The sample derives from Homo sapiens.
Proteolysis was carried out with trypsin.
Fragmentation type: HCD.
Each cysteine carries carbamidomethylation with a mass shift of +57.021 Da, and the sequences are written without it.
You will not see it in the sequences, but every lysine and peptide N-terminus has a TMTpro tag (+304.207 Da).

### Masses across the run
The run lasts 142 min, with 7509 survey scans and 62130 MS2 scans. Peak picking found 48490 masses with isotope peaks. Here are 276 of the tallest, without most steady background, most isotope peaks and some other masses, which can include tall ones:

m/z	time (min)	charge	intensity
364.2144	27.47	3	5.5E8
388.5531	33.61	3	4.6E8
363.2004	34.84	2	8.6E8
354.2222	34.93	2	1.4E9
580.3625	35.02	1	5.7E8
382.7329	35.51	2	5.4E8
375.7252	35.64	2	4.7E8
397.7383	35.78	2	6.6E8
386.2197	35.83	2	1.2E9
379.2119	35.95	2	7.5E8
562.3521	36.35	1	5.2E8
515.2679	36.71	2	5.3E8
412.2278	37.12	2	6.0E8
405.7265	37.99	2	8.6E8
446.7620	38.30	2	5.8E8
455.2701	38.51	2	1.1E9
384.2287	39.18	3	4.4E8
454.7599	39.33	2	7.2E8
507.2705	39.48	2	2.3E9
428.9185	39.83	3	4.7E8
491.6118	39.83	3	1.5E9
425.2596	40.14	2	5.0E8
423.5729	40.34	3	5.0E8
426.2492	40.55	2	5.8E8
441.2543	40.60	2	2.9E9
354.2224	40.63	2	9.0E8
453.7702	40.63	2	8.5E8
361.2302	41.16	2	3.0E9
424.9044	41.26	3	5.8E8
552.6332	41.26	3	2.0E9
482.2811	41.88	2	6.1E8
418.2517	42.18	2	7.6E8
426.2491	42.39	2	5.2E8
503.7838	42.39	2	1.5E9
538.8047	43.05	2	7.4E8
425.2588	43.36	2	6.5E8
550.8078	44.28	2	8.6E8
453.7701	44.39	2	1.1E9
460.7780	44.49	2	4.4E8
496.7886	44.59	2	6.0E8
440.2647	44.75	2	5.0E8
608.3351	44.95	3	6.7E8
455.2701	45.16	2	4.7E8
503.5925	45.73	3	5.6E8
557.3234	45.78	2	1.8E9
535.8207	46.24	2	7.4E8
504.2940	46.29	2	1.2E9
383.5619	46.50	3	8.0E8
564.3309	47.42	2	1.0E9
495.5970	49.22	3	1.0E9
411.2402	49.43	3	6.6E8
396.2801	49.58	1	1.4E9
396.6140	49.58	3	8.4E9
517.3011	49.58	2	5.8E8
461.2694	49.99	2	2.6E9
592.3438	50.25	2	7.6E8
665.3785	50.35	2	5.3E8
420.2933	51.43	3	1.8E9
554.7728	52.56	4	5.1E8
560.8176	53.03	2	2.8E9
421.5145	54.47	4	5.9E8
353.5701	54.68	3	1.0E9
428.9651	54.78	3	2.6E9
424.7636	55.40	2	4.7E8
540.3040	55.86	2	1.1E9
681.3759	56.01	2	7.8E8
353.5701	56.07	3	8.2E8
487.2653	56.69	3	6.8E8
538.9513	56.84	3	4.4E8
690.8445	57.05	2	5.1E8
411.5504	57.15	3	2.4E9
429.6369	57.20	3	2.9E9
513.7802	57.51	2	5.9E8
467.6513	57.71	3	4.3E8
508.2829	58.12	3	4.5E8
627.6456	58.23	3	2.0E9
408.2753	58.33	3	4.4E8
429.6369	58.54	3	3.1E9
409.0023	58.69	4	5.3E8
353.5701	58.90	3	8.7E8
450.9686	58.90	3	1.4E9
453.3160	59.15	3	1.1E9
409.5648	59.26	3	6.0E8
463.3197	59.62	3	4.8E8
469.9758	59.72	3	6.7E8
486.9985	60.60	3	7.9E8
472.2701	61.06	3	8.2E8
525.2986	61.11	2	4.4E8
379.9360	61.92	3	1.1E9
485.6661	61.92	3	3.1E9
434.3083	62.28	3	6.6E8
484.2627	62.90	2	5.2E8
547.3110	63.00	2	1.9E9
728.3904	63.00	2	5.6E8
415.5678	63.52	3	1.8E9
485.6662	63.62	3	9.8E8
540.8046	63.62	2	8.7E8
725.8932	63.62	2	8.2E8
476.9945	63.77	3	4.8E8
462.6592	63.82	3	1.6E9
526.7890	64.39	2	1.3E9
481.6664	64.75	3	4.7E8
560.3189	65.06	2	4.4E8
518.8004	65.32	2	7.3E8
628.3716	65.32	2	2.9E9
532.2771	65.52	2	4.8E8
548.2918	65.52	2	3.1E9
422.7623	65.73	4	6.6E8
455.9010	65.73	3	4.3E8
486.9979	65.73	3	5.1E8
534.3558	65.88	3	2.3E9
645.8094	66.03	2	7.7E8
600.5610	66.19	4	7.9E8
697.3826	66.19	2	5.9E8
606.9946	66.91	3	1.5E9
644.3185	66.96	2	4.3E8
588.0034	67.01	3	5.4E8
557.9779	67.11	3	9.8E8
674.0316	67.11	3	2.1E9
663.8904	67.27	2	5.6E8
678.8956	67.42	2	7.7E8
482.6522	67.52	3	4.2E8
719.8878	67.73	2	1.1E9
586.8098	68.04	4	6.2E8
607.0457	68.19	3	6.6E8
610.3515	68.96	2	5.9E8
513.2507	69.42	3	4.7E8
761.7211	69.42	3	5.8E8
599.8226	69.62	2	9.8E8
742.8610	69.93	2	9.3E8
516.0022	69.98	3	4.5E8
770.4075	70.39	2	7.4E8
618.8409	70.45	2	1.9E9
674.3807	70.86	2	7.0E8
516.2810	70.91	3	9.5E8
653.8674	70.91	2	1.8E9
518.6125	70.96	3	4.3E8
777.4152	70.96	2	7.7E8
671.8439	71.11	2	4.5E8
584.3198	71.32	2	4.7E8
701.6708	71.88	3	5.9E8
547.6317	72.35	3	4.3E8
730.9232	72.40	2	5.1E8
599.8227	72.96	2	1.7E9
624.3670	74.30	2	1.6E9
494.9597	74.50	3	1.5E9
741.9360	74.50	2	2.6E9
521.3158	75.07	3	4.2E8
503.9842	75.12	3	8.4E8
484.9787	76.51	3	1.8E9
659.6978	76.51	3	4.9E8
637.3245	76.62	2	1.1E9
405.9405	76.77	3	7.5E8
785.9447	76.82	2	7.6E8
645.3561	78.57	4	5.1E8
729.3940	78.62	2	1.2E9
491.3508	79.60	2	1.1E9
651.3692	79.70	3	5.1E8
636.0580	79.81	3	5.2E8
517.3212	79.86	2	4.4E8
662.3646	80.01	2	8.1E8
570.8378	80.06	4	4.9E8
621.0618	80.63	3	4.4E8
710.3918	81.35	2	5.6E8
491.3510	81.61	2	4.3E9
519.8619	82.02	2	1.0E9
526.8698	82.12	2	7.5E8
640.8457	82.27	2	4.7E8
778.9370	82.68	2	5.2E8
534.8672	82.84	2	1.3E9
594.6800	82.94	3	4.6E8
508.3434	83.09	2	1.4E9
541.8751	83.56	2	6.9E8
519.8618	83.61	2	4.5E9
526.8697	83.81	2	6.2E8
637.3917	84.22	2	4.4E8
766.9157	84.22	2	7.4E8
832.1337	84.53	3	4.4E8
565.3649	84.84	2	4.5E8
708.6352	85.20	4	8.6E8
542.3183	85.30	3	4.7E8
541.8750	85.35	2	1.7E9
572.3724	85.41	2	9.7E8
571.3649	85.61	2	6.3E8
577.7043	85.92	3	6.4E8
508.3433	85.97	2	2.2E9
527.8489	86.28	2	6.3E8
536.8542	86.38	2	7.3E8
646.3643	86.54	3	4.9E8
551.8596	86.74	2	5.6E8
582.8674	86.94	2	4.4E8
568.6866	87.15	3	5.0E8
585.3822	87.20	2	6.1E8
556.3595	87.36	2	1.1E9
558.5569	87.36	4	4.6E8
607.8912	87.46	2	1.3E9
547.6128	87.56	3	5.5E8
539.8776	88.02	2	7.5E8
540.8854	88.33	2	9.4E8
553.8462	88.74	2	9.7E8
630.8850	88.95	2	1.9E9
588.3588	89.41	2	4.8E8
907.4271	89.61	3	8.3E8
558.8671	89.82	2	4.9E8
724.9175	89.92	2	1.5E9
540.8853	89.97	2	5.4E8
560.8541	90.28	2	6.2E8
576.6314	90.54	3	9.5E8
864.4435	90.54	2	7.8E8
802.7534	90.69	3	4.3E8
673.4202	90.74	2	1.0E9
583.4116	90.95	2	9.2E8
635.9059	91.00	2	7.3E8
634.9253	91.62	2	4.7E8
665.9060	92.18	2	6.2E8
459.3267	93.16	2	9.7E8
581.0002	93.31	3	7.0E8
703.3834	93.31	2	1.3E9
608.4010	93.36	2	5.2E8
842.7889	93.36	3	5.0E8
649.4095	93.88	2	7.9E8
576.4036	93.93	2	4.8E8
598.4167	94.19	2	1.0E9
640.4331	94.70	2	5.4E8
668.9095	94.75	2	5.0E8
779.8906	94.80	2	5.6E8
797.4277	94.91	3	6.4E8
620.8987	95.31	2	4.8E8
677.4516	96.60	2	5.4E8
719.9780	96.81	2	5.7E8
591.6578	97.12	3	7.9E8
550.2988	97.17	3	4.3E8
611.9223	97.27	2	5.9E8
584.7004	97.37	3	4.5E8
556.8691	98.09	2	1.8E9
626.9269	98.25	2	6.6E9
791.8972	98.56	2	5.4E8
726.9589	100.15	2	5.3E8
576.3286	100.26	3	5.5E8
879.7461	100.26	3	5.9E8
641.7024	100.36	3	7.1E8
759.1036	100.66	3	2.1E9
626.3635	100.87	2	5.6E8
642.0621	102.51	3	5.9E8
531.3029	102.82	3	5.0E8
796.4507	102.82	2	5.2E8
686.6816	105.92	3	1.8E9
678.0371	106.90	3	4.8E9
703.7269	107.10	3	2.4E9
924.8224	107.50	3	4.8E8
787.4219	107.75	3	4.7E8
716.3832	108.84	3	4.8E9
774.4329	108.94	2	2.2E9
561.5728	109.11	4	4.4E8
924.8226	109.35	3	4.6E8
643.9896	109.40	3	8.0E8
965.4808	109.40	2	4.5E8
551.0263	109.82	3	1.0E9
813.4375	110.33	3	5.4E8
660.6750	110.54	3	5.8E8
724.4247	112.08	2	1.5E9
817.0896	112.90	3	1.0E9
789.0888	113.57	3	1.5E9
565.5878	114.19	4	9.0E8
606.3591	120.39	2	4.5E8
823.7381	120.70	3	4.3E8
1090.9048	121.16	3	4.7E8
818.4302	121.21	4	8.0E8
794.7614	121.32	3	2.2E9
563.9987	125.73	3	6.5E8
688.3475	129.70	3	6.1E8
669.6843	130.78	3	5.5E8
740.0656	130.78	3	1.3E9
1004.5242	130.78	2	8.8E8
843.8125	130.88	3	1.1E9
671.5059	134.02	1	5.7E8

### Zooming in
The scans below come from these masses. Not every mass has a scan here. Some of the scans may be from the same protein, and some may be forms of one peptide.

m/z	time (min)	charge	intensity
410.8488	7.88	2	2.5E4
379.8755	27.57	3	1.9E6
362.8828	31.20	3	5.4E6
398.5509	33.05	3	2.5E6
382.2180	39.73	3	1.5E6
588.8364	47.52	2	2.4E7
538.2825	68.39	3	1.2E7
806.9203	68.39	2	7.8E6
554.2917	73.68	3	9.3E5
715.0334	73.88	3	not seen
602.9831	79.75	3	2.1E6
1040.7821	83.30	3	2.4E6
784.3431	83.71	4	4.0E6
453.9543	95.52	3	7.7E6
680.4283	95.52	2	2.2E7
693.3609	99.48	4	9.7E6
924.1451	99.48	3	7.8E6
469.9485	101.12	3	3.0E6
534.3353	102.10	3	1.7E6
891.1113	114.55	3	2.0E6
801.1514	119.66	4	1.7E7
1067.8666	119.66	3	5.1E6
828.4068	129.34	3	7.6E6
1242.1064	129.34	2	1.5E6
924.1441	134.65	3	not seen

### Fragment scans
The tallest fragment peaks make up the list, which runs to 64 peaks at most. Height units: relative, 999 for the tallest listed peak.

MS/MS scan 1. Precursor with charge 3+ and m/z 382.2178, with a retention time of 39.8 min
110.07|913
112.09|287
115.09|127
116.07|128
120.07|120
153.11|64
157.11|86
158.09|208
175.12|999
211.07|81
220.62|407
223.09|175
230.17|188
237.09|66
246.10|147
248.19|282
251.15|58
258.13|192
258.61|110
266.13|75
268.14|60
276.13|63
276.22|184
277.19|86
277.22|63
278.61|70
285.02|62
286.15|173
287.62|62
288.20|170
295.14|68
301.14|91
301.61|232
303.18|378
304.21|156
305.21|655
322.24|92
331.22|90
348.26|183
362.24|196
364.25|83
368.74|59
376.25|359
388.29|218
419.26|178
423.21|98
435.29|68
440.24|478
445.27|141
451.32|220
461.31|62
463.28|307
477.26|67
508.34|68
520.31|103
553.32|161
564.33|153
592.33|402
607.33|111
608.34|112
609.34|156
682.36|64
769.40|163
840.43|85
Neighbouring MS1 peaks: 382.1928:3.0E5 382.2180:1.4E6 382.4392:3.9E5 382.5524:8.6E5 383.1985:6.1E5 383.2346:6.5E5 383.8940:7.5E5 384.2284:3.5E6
Peak identities:
Imm-H: 110.07
Imm-R-NH3: 112.09
y(1)-H2O: 157.11
y(1)-NH3: 158.09
y(1): 175.12
y(3)^2: 220.62
LH internal: 251.15
HQ internal: 266.13
y(2)-NH3: 286.15
y(2): 303.18
tag ion: 305.21
a(1): 348.26
b(1): 376.25
y(3)-NH3: 423.21
a(2): 435.29
y(3): 440.24
b(2)-H2O: 445.27
b(2): 463.28
y(4): 553.32
a(3): 564.33
b(3): 592.33
y(5): 682.36
y(6): 769.40
ID: ASELHQR
Estimated probability: 99%
Not ruled out: none in contention

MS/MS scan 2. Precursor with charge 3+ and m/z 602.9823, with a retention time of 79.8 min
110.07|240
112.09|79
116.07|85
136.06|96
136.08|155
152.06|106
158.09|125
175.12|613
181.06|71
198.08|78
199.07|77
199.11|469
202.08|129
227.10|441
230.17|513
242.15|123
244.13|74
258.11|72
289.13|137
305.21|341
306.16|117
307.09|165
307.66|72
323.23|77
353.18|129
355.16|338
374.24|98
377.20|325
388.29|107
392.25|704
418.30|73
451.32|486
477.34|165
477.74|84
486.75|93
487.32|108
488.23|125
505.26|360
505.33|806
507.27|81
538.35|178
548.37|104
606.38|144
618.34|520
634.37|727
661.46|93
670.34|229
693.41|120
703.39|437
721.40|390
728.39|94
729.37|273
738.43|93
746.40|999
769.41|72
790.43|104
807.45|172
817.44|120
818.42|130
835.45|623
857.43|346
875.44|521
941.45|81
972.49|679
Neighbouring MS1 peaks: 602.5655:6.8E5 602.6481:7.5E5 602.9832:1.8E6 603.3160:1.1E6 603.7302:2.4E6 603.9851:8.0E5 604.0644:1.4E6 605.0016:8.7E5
Peak identities:
Imm-R-NH3: 112.09
y(1)-NH3: 158.09
y(1): 175.12
PE-CO internal: 199.11
SN internal: 202.08
PE internal: 227.10
QL internal: 242.15
EQ internal: 258.11
y(2)-NH3: 289.13
tag ion: 305.21
y(2): 306.16
PEQ internal: 355.16
y(3): 377.20
b(1): 392.25
a(2): 477.34
y(8)-H2O^2: 477.74
y(8)^2: 486.75
b(2)-H2O: 487.32
y(4)-NH3: 488.23
y(4): 505.26
b(2): 505.33
a(3): 606.38
y(5): 618.34
b(3): 634.37
a(4): 693.41
b(4)-H2O: 703.39
b(4): 721.40
y(6)-NH3: 729.37
y(6): 746.40
a(5): 807.45
b(5)-H2O: 817.44
b(5)-NH3: 818.42
b(5): 835.45
y(7)-H2O: 857.43
y(7): 875.44
y(8): 972.49
ID: SLESNPEQLQAMR
Estimated probability: 99%
Not ruled out: none in contention

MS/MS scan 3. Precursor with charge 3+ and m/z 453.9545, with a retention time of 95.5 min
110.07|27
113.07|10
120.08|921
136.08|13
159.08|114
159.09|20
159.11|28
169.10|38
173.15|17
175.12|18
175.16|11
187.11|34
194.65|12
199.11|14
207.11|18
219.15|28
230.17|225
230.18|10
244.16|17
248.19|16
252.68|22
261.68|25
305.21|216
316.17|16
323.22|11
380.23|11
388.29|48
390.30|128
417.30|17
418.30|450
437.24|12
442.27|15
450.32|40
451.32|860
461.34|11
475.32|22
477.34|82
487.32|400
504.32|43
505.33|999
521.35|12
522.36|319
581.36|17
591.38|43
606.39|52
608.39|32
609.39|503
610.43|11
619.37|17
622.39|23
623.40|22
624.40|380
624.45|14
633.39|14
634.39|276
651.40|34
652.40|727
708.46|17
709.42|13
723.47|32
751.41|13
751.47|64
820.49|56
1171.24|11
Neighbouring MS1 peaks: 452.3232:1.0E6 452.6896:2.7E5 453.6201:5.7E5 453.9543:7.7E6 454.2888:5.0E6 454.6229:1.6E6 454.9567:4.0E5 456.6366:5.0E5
Peak identities:
Imm-F: 120.08
SA internal: 159.08
VS-CO internal: 159.11
VS-H2O internal: 169.10
VS internal: 187.11
y(2)^2: 261.68
tag ion: 305.21
a(1): 390.30
b(1): 418.30
y(1): 451.32
a(2): 477.34
b(2)-H2O: 487.32
b(2): 505.33
y(2): 522.36
y(3)-H2O: 591.38
y(3): 609.39
a(3): 624.40
b(3)-H2O: 634.39
b(3): 652.40
y(4): 708.46
a(4): 723.47
b(4): 751.47
b(5)-H2O: 820.49
ID: LSFVSAK
Estimated probability: 99%
Not ruled out: none in contention

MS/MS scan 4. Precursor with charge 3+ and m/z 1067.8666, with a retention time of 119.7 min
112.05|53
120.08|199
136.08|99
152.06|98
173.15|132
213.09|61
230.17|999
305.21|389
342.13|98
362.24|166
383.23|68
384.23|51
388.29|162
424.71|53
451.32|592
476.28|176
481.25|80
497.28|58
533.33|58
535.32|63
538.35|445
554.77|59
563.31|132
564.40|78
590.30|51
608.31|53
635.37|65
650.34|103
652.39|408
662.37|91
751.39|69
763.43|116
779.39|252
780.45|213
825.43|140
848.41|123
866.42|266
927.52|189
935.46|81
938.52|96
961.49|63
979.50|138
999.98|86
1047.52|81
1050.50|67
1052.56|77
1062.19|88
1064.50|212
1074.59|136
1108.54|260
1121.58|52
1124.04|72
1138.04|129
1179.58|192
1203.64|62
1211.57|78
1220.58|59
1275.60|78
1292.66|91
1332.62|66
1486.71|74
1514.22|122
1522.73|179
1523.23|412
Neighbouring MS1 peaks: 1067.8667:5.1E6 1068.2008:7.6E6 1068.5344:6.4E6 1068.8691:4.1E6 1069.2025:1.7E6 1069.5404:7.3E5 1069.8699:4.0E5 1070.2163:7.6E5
Peak identities:
Imm-F: 120.08
Imm-Y: 136.08
tag ion: 305.21
b(1): 362.24
y(1): 451.32
b(2): 476.28
a(3): 535.32
y(2): 538.35
b(3): 563.31
y(3)-NH3: 635.37
b(4): 650.34
y(3): 652.39
a(5): 751.39
y(4)-NH3: 763.43
b(5): 779.39
y(4): 780.45
b(6)-H2O: 848.41
b(6): 866.42
y(5): 927.52
b(14)^2: 935.46
b(7)-H2O: 961.49
b(7): 979.50
b(15)^2: 999.98
y(14)^2: 1047.52
precursor-NH3^3: 1062.19
b(16)^2: 1064.50
y(6): 1074.59
b(8): 1108.54
b(17)^2: 1138.04
b(9): 1179.58
y(7): 1203.64
b(18)^2: 1211.57
b(19)^2: 1275.60
b(10): 1292.66
b(20)^2: 1332.62
ID: GNSSESIEAIREYEEEFFQNSK
Estimated probability: 99%
Not ruled out: none in contention

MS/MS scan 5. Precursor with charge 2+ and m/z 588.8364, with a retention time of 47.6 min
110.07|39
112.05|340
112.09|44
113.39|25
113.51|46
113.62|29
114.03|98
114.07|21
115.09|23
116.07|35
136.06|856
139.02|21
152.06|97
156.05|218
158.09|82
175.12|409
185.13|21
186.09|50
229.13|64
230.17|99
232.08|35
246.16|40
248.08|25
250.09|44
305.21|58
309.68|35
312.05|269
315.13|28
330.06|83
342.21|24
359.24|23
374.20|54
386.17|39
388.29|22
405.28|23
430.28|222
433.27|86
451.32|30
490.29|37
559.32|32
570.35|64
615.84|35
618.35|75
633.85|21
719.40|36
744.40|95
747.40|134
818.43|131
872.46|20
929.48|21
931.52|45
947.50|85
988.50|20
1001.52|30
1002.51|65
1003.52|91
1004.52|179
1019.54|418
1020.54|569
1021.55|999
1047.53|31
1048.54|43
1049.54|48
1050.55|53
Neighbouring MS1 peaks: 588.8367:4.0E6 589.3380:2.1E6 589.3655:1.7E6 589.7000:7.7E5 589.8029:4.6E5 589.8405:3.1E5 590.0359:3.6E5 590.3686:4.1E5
Peak identities:
Imm-R-NH3: 112.09
y(1)-NH3: 158.09
y(1): 175.12
y(2)-NH3: 229.13
y(2): 246.16
tag ion: 305.21
GQE internal: 315.13
y(3)-NH3: 342.21
y(3): 359.24
GQEA internal: 386.17
a(1): 405.28
y(4): 430.28
b(1): 433.27
b(2): 490.29
y(5): 559.32
b(3): 618.35
a(4): 719.40
y(7): 744.40
b(4): 747.40
b(5): 818.43
b(6): 931.52
ID: QGQEALAR
Estimated probability: 99%
Not ruled out: none in contention

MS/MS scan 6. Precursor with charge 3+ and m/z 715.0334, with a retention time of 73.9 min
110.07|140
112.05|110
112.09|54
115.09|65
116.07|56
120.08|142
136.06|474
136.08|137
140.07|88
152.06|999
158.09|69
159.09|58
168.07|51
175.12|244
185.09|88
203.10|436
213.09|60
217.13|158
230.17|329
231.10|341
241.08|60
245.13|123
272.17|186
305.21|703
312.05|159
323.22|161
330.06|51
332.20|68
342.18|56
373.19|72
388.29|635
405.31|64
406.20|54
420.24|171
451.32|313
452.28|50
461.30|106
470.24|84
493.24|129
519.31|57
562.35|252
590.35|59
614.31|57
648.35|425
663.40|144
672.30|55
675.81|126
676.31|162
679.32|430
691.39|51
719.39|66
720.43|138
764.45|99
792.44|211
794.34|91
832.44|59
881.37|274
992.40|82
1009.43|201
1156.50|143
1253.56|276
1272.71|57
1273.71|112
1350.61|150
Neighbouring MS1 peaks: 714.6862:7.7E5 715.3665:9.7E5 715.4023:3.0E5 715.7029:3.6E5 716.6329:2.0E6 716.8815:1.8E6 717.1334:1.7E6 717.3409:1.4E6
Peak identities:
tag ion: 305.21
y(3)^2: 332.20
b(1): 420.24
y(1): 451.32
b(2): 519.31
b(3): 648.35
y(3): 663.40
y(4): 720.43
b(5): 832.44
ID: DVEPSCSGSSLGPDK
Estimated probability: 90%
Not ruled out: none in contention

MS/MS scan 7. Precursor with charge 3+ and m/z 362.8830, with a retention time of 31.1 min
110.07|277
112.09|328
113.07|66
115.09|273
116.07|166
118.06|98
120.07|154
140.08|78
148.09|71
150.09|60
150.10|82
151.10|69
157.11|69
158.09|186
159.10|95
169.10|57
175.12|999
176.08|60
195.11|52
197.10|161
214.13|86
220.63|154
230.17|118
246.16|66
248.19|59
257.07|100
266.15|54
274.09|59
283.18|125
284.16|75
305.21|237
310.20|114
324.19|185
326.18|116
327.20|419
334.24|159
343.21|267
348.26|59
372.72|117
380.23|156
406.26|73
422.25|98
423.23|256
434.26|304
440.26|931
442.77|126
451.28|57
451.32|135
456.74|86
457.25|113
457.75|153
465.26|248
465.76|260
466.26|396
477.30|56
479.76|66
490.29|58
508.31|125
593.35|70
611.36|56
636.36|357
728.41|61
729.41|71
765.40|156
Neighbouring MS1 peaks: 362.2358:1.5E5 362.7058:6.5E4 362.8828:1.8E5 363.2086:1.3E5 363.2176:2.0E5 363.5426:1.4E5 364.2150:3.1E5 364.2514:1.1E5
Peak identities:
Imm-R-NH3: 112.09
y(1)-H2O: 157.11
y(1)-NH3: 158.09
PA internal: 169.10
y(1): 175.12
PP internal: 195.11
GR internal: 214.13
y(4)^2: 220.63
y(2): 246.16
PPA internal: 266.15
tag ion: 305.21
b(3)^2: 324.19
y(3)-NH3: 326.18
y(6)^2: 327.20
y(3): 343.21
b(4)^2: 372.72
a(1): 406.26
y(4)-H2O: 422.25
y(4)-NH3: 423.23
b(1): 434.26
y(4): 440.26
y(6)-NH3: 636.36
ID: EGRPPAR
Estimated probability: 99%
Not ruled out: none in contention

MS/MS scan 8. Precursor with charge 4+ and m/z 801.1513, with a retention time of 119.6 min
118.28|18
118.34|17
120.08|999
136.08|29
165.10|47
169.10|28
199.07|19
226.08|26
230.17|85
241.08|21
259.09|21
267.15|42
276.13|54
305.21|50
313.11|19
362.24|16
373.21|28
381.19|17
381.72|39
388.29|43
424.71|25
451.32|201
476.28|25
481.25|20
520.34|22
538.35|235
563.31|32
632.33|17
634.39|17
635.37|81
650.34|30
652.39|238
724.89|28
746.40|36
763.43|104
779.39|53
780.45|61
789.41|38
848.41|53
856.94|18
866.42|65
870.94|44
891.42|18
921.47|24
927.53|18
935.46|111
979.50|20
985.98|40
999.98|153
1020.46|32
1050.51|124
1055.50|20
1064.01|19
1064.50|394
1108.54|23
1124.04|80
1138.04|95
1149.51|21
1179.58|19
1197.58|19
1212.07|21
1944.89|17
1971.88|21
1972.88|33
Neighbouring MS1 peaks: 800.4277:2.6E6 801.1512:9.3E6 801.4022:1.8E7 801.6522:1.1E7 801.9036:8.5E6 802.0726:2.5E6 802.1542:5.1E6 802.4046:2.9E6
Same neutral mass as scan 4, at another charge and at about the same time. Recurring here: scan 4's b(15)^2, b(16)^2, b(17)^2, y(1), y(2), y(3), y(4) and y(5).
Peak identities:
Imm-F: 120.08
Imm-Y: 136.08
EE-H2O internal: 241.08
EE internal: 259.09
FQ internal: 276.13
tag ion: 305.21
b(1): 362.24
y(4)-H2O^2: 381.72
y(1): 451.32
b(2): 476.28
y(2)-H2O: 520.34
y(2): 538.35
b(3): 563.31
b(4)-H2O: 632.33
y(3)-H2O: 634.39
y(3)-NH3: 635.37
b(4): 650.34
y(3): 652.39
b(11)^2: 724.89
y(4)-NH3: 763.43
b(5): 779.39
y(4): 780.45
b(12)^2: 789.41
b(6)-H2O: 848.41
b(6): 866.42
b(13)^2: 870.94
y(5): 927.53
b(14)^2: 935.46
b(7): 979.50
b(15)^2: 999.98
b(16)-H2O^2: 1055.50
b(16)^2: 1064.50
b(8): 1108.54
b(17)^2: 1138.04
b(9): 1179.58
ID: GNSSESIEAIREYEEEFFQNSK
Estimated probability: 99%
Not ruled out: none in contention

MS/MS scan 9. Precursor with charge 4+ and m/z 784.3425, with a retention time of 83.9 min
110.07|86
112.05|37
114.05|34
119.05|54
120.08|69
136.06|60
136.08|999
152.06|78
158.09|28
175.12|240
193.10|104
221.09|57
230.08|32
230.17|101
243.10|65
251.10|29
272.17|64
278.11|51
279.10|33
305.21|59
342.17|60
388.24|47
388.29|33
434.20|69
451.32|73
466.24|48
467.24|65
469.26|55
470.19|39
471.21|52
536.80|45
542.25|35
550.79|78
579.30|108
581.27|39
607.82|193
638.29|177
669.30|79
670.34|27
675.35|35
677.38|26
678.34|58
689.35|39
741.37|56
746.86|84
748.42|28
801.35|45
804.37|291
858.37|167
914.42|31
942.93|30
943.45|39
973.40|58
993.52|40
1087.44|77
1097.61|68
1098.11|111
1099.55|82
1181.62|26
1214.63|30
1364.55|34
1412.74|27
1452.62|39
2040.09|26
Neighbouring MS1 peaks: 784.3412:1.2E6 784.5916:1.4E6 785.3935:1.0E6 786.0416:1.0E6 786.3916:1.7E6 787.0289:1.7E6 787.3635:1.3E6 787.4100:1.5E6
Peak identities:
Imm-F: 120.08
Imm-Y: 136.08
y(1)-NH3: 158.09
y(1): 175.12
YG-CO internal: 193.10
YG internal: 221.09
ND internal: 230.08
YD-CO internal: 251.10
YN internal: 278.11
YD internal: 279.10
tag ion: 305.21
y(4): 434.20
b(7)^2: 469.26
b(8)^2: 550.79
b(9)^2: 579.30
y(5): 581.27
b(10)^2: 607.82
y(6): 638.29
b(11)^2: 689.35
b(12)^2: 746.86
y(7): 801.35
b(13)^2: 804.37
y(8): 858.37
b(15)^2: 914.42
b(16)^2: 942.93
y(9): 973.40
y(10): 1087.44
b(10): 1214.63
y(13): 1364.55
ID: R[Methyl]GAYGGGYGGYDDYGGYNDGYGFGSDR
Estimated probability: 80%
Not ruled out: none in contention

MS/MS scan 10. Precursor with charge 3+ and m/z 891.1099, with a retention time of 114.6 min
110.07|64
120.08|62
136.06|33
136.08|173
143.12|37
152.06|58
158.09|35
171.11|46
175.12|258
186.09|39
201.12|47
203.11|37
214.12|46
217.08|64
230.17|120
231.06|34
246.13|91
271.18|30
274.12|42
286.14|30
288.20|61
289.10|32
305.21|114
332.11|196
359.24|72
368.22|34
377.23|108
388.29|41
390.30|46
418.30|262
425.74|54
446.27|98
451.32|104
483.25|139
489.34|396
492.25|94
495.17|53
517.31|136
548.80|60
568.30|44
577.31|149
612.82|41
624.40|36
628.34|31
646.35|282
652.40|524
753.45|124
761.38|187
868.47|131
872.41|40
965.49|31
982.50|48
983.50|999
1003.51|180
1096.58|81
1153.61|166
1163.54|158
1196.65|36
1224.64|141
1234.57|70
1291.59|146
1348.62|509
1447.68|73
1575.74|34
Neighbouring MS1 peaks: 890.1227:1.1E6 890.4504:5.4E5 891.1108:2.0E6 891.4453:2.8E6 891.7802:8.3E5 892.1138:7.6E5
Peak identities:
Imm-Y: 136.08
LG-CO internal: 143.12
y(1)-NH3: 158.09
LG internal: 171.11
y(1): 175.12
GGA internal: 186.09
VGG internal: 214.12
TD internal: 217.08
DD internal: 231.06
CL-CO internal: 246.13
y(2)-NH3: 271.18
CL internal: 274.12
DLG internal: 286.14
y(2): 288.20
GAC internal: 289.10
tag ion: 305.21
TDD internal: 332.11
y(3): 359.24
a(1): 390.30
b(1): 418.30
y(4): 446.27
b(2): 489.34
YTDD internal: 495.17
y(5): 517.31
a(3): 624.40
y(6)-H2O: 628.34
y(6): 646.35
b(3): 652.40
b(4): 753.45
y(7): 761.38
b(5): 868.47
y(8)-H2O: 872.41
b(6)-H2O: 965.49
b(6): 983.50
y(9): 1003.51
b(7): 1096.58
b(8): 1153.61
y(10): 1163.54
a(9): 1196.65
b(9): 1224.64
y(11): 1234.57
y(12): 1291.59
y(13): 1348.62
y(14): 1447.68
y(16): 1575.74
ID: LAYTDDLGAVGGACLEDEASALR
Estimated probability: 99%
Not ruled out: none in contention

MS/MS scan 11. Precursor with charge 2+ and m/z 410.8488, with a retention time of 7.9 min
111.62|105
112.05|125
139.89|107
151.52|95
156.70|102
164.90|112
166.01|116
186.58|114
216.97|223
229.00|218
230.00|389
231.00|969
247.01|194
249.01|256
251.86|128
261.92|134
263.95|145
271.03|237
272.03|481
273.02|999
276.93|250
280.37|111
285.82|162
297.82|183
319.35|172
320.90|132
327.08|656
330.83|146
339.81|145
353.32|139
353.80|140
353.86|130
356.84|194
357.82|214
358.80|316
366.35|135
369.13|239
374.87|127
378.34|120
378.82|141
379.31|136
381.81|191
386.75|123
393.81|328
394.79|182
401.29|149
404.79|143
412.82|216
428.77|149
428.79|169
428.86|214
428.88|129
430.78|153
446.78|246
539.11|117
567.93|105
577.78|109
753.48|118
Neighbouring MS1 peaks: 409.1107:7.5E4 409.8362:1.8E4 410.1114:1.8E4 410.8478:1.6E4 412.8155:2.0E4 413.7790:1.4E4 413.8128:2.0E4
Peak identities: none
ID: unidentified

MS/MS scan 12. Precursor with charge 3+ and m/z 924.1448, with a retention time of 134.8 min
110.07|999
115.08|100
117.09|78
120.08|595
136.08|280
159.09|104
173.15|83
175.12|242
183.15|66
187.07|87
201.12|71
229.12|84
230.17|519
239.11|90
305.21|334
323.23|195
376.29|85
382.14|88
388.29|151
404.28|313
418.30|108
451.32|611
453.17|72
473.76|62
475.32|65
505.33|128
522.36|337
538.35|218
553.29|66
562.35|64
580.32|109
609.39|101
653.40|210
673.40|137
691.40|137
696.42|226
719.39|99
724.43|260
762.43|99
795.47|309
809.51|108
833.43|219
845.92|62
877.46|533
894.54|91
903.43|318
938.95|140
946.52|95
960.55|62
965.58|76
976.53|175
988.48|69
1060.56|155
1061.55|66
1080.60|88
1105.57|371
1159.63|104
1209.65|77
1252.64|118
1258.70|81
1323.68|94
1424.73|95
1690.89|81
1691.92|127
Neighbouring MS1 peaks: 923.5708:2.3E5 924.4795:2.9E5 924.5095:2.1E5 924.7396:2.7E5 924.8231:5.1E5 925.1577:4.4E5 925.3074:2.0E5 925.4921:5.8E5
Peak identities:
Imm-H: 110.07
Imm-F: 120.08
GE internal: 187.07
VE-CO internal: 201.12
VE internal: 229.12
TH internal: 239.11
tag ion: 305.21
a(1): 376.29
HED internal: 382.14
b(1): 404.28
y(1): 451.32
HEDA internal: 453.17
b(2): 505.33
y(2): 522.36
b(3): 562.35
y(3): 653.40
b(4): 691.40
y(4): 724.43
b(5): 762.43
y(5): 795.47
y(13)^2: 833.43
b(13)^2: 845.92
b(6): 877.46
y(6): 894.54
b(14)^2: 903.43
b(15)^2: 938.95
y(7): 965.58
b(7): 976.53
b(16)^2: 988.48
y(8): 1080.60
b(8): 1105.57
y(9): 1209.65
b(9): 1252.64
b(10): 1323.68
b(11): 1424.73
ID: VTGEADVEFATHEDAVAAMAK
Estimated probability: 99%
Not ruled out: none in contention

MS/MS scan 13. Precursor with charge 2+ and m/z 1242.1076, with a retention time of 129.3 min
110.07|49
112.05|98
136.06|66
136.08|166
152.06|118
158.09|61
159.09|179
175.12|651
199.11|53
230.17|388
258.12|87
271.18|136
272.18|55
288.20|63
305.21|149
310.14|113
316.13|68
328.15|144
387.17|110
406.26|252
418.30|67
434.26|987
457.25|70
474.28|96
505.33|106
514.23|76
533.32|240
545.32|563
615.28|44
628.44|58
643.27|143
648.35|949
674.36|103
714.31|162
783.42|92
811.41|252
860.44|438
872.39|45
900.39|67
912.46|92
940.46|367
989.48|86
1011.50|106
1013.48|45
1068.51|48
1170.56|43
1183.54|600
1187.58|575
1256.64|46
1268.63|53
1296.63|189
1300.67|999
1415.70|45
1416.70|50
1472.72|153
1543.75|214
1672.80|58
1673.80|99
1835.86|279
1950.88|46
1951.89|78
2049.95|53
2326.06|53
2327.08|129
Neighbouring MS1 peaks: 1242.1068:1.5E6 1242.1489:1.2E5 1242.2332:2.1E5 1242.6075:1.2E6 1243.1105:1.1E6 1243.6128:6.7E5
Peak identities:
Imm-Y: 136.08
y(1)-NH3: 158.09
Imm-W: 159.09
y(1): 175.12
PT internal: 199.11
AW internal: 258.12
y(2)-NH3: 271.18
y(2): 288.20
tag ion: 305.21
PTE-H2O internal: 310.14
EW internal: 316.13
PTE internal: 328.15
WEA internal: 387.17
a(1): 406.26
b(1): 434.26
y(3)-NH3: 457.25
y(3): 474.28
a(2): 505.33
PTEW internal: 514.23
b(2): 533.32
y(4): 545.32
PTEWE internal: 643.27
b(3): 648.35
y(5): 674.36
PTEWEA internal: 714.31
a(4): 783.42
b(4): 811.41
y(6): 860.44
a(5): 912.46
b(5): 940.46
y(7): 989.48
b(6): 1011.50
b(7): 1068.51
y(9)-NH3: 1170.56
b(8): 1183.54
y(9): 1187.58
a(9): 1268.63
b(9): 1296.63
y(10): 1300.67
y(11): 1415.70
y(11) 13C: 1416.70
y(12): 1472.72
y(13): 1543.75
y(14): 1672.80
y(14) 13C: 1673.80
y(15): 1835.86
y(16): 1950.88
y(16) 13C: 1951.89
y(17): 2049.95
ID: EVDYEAGDIPTEWEAWIR
Estimated probability: 99%
Not ruled out: none in contention

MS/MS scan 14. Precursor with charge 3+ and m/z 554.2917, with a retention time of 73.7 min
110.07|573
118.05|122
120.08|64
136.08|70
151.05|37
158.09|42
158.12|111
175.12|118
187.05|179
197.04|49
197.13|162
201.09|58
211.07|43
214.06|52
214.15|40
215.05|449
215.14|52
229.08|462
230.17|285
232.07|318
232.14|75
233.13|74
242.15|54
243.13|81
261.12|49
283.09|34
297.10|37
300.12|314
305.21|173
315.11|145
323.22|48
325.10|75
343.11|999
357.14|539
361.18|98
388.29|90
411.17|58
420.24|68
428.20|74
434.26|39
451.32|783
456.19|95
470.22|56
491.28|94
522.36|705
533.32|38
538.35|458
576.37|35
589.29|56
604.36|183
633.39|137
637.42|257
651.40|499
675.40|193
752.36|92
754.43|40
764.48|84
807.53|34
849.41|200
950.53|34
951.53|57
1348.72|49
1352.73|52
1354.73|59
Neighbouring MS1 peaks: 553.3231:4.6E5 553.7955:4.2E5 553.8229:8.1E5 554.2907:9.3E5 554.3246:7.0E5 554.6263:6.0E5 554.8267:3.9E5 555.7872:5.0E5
Peak identities:
Imm-H: 110.07
Imm-Y: 136.08
y(1)-NH3: 158.09
y(1): 175.12
y(2): 232.14
tag ion: 305.21
y(3): 361.18
b(1): 420.24
b(2): 491.28
a(3): 576.37
y(5): 589.29
b(3): 604.36
b(4): 675.40
y(6): 752.36
y(7): 849.41
ID: DALAHPYLDEGR
Estimated probability: 99%
Not ruled out: none in contention

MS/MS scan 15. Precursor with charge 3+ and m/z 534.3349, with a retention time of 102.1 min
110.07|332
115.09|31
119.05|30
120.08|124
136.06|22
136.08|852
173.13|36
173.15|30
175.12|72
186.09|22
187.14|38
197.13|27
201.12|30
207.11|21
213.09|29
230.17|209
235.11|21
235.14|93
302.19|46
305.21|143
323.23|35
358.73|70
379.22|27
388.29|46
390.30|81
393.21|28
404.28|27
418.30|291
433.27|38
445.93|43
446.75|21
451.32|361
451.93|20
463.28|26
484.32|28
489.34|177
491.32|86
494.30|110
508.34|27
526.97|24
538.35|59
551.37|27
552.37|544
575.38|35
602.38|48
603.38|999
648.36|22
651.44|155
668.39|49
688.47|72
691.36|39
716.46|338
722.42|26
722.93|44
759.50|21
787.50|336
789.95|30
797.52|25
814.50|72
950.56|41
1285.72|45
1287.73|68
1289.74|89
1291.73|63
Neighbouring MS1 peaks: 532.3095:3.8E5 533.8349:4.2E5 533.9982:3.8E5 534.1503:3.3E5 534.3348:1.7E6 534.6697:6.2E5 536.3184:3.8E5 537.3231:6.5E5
Peak identities:
Imm-Y: 136.08
VT-CO internal: 173.13
AN internal: 186.09
VT internal: 201.12
AY-CO internal: 207.11
AY internal: 235.11
tag ion: 305.21
a(1): 390.30
b(1): 418.30
y(1): 451.32
b(2): 489.34
y(2): 552.37
a(3): 575.38
b(3): 603.38
y(3): 651.44
a(4): 688.47
b(4): 716.46
a(5): 759.50
b(5): 787.50
y(4): 814.50
b(6): 950.56
ID: IANLAYVTK
Estimated probability: 99%
Not ruled out: none in contention

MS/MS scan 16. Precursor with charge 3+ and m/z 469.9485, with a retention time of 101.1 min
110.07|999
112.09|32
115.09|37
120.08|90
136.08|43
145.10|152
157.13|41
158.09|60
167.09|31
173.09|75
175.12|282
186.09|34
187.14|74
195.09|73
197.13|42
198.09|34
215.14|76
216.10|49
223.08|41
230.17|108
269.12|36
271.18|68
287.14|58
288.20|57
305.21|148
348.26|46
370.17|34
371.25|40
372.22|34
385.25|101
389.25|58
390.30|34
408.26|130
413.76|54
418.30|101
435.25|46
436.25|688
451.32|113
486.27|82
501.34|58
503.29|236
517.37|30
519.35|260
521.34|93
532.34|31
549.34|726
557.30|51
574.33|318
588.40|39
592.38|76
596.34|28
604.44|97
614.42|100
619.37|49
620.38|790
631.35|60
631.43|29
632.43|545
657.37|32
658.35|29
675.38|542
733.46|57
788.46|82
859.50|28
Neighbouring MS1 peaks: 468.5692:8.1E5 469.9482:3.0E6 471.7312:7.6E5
Peak identities:
Imm-R-NH3: 112.09
TA-CO internal: 145.10
y(1)-NH3: 158.09
TA internal: 173.09
y(1): 175.12
AN internal: 186.09
IT-CO internal: 187.14
IT-H2O internal: 197.13
NT-H2O internal: 198.09
IT internal: 215.14
NT internal: 216.10
TAN-H2O internal: 269.12
y(2)-NH3: 271.18
TAN internal: 287.14
y(2): 288.20
tag ion: 305.21
y(3)-NH3: 372.22
y(3): 389.25
a(1): 408.26
b(1): 436.25
y(4)-NH3: 486.27
y(4): 503.29
a(2): 521.34
b(2): 549.34
y(5)-NH3: 557.30
y(5): 574.33
a(3): 592.38
b(3): 620.38
y(6)-H2O: 657.37
y(6)-NH3: 658.35
y(6): 675.38
b(4): 733.46
y(7): 788.46
y(8): 859.50
ID: MLAITANTLR
Estimated probability: 99%
Not ruled out: none in contention

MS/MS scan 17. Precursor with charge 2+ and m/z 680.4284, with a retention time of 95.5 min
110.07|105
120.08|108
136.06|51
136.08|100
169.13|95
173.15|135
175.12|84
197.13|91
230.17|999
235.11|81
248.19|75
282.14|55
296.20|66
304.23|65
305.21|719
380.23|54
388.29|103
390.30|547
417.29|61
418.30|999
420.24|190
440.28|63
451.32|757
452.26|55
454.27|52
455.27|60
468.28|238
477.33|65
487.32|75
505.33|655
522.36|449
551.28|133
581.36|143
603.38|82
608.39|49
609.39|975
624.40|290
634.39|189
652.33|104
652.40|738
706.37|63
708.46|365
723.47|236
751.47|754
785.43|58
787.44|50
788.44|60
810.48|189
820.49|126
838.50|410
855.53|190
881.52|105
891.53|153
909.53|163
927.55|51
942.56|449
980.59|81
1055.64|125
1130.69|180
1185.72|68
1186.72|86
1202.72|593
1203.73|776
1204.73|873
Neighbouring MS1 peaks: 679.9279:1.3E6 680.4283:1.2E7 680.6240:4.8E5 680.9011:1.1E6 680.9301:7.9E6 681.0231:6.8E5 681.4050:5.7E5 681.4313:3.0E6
The same neutral mass as scan 3, in a different charge state and at about the same time. Recurring here: that scan's b(1), b(2), b(3), b(4), y(1), y(2), y(3) and y(4).
Peak identities:
Imm-F: 120.08
SF internal: 235.11
tag ion: 305.21
a(1): 390.30
b(1): 418.30
y(1): 451.32
a(2): 477.33
b(2)-H2O: 487.32
b(2): 505.33
y(2): 522.36
y(3): 609.39
a(3): 624.40
b(3)-H2O: 634.39
b(3): 652.40
y(4): 708.46
a(4): 723.47
b(4): 751.47
b(5)-H2O: 820.49
b(5): 838.50
y(5): 855.53
b(6)-H2O: 891.53
b(6): 909.53
y(6): 942.56
ID: LSFVSAK
Estimated probability: 99%
Not ruled out: none in contention

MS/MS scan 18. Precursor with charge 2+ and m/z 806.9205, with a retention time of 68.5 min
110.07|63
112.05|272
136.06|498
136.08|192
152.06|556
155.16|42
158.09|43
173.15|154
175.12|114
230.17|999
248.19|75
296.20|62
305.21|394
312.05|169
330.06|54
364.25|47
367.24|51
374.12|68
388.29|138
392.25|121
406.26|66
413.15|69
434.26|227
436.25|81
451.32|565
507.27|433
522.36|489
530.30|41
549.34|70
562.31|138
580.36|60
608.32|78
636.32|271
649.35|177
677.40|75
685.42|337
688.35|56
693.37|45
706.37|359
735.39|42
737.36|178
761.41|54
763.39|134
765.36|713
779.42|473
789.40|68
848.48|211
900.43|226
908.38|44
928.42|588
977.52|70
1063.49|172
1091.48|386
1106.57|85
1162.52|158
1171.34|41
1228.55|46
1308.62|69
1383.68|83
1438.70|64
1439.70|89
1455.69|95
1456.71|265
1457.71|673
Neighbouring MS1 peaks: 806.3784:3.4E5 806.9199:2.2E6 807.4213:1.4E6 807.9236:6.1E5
Peak identities:
Imm-Y: 136.08
tag ion: 305.21
a(1): 364.25
DEE internal: 374.12
b(1): 392.25
y(1): 451.32
b(2): 507.27
y(2): 522.36
a(3): 608.32
b(3): 636.32
y(3): 685.42
a(4): 737.36
b(4): 765.36
y(4): 848.48
a(5): 900.43
b(5): 928.42
y(5): 977.52
a(6): 1063.49
b(6): 1091.48
y(6): 1106.57
b(7): 1162.52
ID: SDEEYYAK
Estimated probability: 99%
Not ruled out: none in contention

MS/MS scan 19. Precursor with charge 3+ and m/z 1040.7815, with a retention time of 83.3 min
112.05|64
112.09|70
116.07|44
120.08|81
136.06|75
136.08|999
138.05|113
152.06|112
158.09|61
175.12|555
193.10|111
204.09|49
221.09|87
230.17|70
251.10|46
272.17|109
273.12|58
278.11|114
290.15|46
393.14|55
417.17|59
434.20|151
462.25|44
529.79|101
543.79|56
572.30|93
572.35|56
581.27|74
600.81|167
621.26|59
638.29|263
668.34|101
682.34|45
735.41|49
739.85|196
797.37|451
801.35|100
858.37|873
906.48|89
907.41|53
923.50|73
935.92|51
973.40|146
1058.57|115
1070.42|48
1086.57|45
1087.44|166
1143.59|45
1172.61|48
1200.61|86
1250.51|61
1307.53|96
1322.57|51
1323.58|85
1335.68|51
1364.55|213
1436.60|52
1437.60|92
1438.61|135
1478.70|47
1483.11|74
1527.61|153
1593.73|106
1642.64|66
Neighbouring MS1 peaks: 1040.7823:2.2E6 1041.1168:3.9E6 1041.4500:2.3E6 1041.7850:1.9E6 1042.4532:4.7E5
Peak identities:
Imm-R-NH3: 112.09
Imm-F: 120.08
Imm-Y: 136.08
y(1)-NH3: 158.09
y(1): 175.12
YG-CO internal: 193.10
YG internal: 221.09
y(2)-NH3: 273.12
YN internal: 278.11
y(2): 290.15
YND internal: 393.14
y(4)-NH3: 417.17
y(4): 434.20
b(7)^2: 462.25
b(8)^2: 543.79
b(9)^2: 572.30
b(3)-NH3: 572.35
y(5): 581.27
b(10)^2: 600.81
y(6)-NH3: 621.26
y(6): 638.29
b(11)^2: 682.34
b(4)-NH3: 735.41
b(12)^2: 739.85
b(13)^2: 797.37
y(7): 801.35
y(8): 858.37
b(7)-NH3: 906.48
b(15)^2: 907.41
b(7): 923.50
b(16)^2: 935.92
y(9): 973.40
a(8): 1058.57
y(10)-NH3: 1070.42
b(8): 1086.57
y(10): 1087.44
b(9): 1143.59
a(10): 1172.61
b(10): 1200.61
y(11): 1250.51
y(12): 1307.53
y(13): 1364.55
b(12): 1478.70
y(14): 1527.61
b(13): 1593.73
y(15): 1642.64
ID: RGAYGGGYGGYDDYGGYNDGYGFGSDR
Estimated probability: 99%
Not ruled out: none in contention

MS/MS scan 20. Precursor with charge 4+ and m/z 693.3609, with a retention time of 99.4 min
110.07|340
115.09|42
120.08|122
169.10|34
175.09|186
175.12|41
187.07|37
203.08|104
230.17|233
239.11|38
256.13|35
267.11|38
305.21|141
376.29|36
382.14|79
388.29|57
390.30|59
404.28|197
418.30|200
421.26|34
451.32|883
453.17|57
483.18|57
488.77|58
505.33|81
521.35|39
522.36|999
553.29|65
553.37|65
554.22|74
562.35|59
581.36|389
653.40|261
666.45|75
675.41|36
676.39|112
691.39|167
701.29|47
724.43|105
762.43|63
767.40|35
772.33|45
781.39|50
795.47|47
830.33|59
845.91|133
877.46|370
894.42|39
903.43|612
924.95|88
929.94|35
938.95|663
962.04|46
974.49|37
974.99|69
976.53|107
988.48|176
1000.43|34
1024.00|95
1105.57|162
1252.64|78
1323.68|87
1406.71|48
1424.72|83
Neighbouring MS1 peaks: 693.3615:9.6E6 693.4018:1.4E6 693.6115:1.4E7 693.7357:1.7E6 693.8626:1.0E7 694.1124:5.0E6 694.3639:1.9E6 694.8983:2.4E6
Same neutral mass as scan 12, in a different charge state, but 35 min earlier. Shared peaks include scan 12's b(14)^2, b(15)^2, b(16)^2, y(1), y(2), y(3), y(4) and y(5).
Peak identities:
Imm-H: 110.07
Imm-F: 120.08
AM-CO internal: 175.09
GE internal: 187.07
AM internal: 203.08
TH internal: 239.11
HE internal: 267.11
tag ion: 305.21
a(1): 376.29
HED internal: 382.14
b(1): 404.28
y(1): 451.32
HEDA internal: 453.17
THED internal: 483.18
b(2): 505.33
y(2): 522.36
b(3): 562.35
y(3): 653.40
b(4): 691.39
y(4): 724.43
b(5): 762.43
b(12)^2: 781.39
y(5): 795.47
b(13)^2: 845.91
b(6): 877.46
b(14)-H2O^2: 894.42
b(14)^2: 903.43
b(15)-H2O^2: 929.94
b(15)^2: 938.95
b(7): 976.53
b(16)^2: 988.48
b(17)^2: 1024.00
b(8): 1105.57
b(9): 1252.64
b(10): 1323.68
b(11)-H2O: 1406.71
b(11): 1424.72
ID: VTGEADVEFATHEDAVAAMAK
Estimated probability: 99%
Not ruled out: none in contention

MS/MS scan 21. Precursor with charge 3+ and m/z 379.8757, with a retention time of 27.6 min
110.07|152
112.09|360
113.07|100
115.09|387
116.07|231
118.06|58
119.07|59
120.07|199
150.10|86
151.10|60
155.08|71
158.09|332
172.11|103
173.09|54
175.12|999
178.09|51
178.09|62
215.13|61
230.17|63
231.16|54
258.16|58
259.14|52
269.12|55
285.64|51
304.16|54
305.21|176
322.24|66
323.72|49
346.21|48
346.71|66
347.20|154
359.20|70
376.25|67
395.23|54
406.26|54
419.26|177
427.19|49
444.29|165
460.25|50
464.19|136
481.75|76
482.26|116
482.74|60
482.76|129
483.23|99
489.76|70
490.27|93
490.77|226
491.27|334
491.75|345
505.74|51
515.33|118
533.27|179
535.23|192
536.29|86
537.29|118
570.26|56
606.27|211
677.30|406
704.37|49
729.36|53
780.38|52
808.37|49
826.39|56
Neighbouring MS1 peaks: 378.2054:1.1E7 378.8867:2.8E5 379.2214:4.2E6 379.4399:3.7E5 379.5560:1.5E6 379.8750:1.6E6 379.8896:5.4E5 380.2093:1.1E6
Peak identities:
Imm-R-NH3: 112.09
y(1)-NH3: 158.09
y(1): 175.12
b(1)^2: 231.16
y(2): 304.16
tag ion: 305.21
y(3): 464.19
b(6)^2: 482.26
b(6)^2 13C: 482.76
b(2)-NH3: 515.33
y(4): 535.23
y(5): 606.27
y(6): 677.30
ID: RAAACER
Estimated probability: 99%
Not ruled out: none in contention

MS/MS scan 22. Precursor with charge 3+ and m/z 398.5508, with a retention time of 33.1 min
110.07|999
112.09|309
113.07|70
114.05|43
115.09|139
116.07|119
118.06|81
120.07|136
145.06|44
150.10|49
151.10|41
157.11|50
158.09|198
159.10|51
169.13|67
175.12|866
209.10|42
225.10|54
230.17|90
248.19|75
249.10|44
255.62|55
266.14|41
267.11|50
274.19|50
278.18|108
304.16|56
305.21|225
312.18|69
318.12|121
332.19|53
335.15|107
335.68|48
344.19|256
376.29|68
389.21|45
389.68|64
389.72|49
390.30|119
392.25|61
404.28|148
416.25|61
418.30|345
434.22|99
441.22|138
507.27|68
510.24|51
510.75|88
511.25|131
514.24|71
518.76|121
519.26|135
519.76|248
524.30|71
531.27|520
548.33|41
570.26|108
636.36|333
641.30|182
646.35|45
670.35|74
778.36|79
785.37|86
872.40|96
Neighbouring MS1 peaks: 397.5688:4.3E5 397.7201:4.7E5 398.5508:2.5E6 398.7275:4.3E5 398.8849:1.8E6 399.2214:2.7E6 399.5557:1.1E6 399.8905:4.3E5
Peak identities:
Imm-R-NH3: 112.09
y(1)-H2O: 157.11
y(1)-NH3: 158.09
y(1): 175.12
y(4)^2: 266.14
tag ion: 305.21
y(2)-NH3: 318.12
b(3)^2: 332.19
y(2): 335.15
y(5)-NH3^2: 335.68
y(5)^2: 344.19
b(1): 392.25
y(3): 434.22
b(2): 507.27
y(4)-NH3: 514.24
y(4): 531.27
b(3)-NH3: 646.35
y(5)-NH3: 670.35
y(6)-NH3: 785.37
ID: SDRPVCR
Estimated probability: 99%
Not ruled out: none in contention

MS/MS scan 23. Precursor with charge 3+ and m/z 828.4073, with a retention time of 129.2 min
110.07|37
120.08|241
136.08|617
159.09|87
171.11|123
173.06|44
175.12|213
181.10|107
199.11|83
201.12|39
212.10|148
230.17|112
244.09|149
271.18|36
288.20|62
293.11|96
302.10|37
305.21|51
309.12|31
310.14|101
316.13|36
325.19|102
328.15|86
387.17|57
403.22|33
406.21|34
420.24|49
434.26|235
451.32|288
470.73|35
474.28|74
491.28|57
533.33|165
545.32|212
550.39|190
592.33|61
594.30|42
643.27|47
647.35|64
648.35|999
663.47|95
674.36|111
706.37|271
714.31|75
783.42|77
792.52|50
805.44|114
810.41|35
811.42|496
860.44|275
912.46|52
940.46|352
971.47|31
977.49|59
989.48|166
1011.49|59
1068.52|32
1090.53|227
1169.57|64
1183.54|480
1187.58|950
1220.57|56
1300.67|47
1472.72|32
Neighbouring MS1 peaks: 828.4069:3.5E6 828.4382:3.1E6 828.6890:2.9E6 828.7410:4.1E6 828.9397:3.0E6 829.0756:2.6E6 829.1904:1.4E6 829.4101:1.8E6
The same neutral mass as scan 13, at another charge and at about the same time. The peaks in common include that scan's y(3), y(4), y(5), y(6), y(7), y(9), y(10) and y(12).
Peak identities:
Imm-Y: 136.08
Imm-W: 159.09
PT-CO internal: 171.11
GD internal: 173.06
y(1): 175.12
PT-H2O internal: 181.10
PT internal: 199.11
AGD internal: 244.09
y(2)-NH3: 271.18
y(2): 288.20
YE internal: 293.11
tag ion: 305.21
PTE-H2O internal: 310.14
EW internal: 316.13
PTE internal: 328.15
WEA internal: 387.17
b(1): 434.26
y(3): 474.28
b(2): 533.33
y(4): 545.32
y(9)^2: 594.30
PTEWE internal: 643.27
b(3): 648.35
y(5): 674.36
PTEWEA internal: 714.31
a(4): 783.42
b(4): 811.42
y(6): 860.44
a(5): 912.46
b(5): 940.46
y(7)-H2O: 971.47
y(7): 989.48
b(6): 1011.49
b(7): 1068.52
y(8): 1090.53
y(9)-H2O: 1169.57
b(8): 1183.54
y(9): 1187.58
y(10): 1300.67
y(12): 1472.72
ID: EVDYEAGDIPTEWEAWIR
Estimated probability: 99%
Not ruled out: none in contention
Looks chimeric with: DATNVGDEGGFAPNILENSEALELVK/4 at m/z 828.44, with y(1) 451.32, b(2) 491.28, y(2) 550.39, b(3) 592.33, y(3) 663.47, b(4) 706.37, y(4) 792.52, b(5) 805.44, b(7) 977.49, b(10) 1220.57

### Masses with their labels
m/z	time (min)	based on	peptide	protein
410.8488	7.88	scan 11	unknown	-
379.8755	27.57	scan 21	RAAACER	TGFB2
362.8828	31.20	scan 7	EGRPPAR	NECTIN2 (or a close relative)
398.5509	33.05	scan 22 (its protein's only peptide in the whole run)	SDRPVCR	PRR3 (rests on one peptide)
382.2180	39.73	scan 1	ASELHQR	TBCC
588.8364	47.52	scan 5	QGQEALAR	TBCC
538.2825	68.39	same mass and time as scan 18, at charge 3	SDEEYYAK	TGFB2
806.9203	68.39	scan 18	SDEEYYAK	TGFB2
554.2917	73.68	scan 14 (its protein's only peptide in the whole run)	DALAHPYLDEGR	NLK (rests on one peptide)
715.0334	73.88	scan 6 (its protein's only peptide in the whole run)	DVEPSCSGSSLGPDK	THAP4 (rests on one peptide)
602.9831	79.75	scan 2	SLESNPEQLQAMR	MOV10
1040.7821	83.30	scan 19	RGAYGGGYGGYDDYGGYNDGYGFGSDR	HNRNPH2
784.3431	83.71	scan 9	R[Methyl]GAYGGGYGGYDDYGGYNDGYGFGSDR (uncertain)	HNRNPH2, if the peptide is right
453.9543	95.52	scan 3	LSFVSAK	NECTIN2
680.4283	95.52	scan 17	LSFVSAK	NECTIN2
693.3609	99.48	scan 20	VTGEADVEFATHEDAVAAMAK	HNRNPH2
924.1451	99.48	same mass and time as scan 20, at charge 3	VTGEADVEFATHEDAVAAMAK	HNRNPH2
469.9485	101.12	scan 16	MLAITANTLR	OPA1
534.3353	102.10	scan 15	IANLAYVTK	MOV10
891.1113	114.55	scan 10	LAYTDDLGAVGGACLEDEASALR	WIPI2
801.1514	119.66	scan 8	GNSSESIEAIREYEEEFFQNSK	OPA1
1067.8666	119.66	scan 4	GNSSESIEAIREYEEEFFQNSK	OPA1
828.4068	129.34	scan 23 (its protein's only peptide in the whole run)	EVDYEAGDIPTEWEAWIR	NDUFAF2 (rests on one peptide)
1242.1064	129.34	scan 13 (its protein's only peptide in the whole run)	EVDYEAGDIPTEWEAWIR	NDUFAF2 (rests on one peptide)
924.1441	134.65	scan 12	VTGEADVEFATHEDAVAAMAK	HNRNPH2

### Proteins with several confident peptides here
- Scans 1 and 5: 2 peptides of Tubulin-specific chaperone C (TBCC, Q15814). These scans cover residues 112-119 and 198-204 of its 346 residues.
- Scans 2 and 15: 2 peptides of Helicase MOV-10 (MOV10, Q9HCE1). These scans cover residues 63-71 and 496-508 of its 1003 residues.
- Scans 3, 7 and 17: 2 peptides of Nectin-2 (NECTIN2, Q92692). These scans cover residues 103-109 and 187-193 of its 538 residues. 1 of the peptides could also come from a close relative.
- Scans 4, 8 and 16: 2 peptides of Dynamin-like GTPase OPA1, mitochondrial (OPA1, O60313). These scans cover residues 506-527 and 886-895 of its 960 residues.
- Scans 12, 19 and 20: 2 peptides of Heterogeneous nuclear ribonucleoprotein H2 (HNRNPH2, P55795). These scans cover residues 233-259 and 327-347 of its 449 residues. Scan 9 may belong here too.
- Scans 18 and 21: 2 peptides of Transforming growth factor beta-2 proprotein (TGFB2, P61812). These scans cover residues 85-91 and 94-101 of its 414 residues.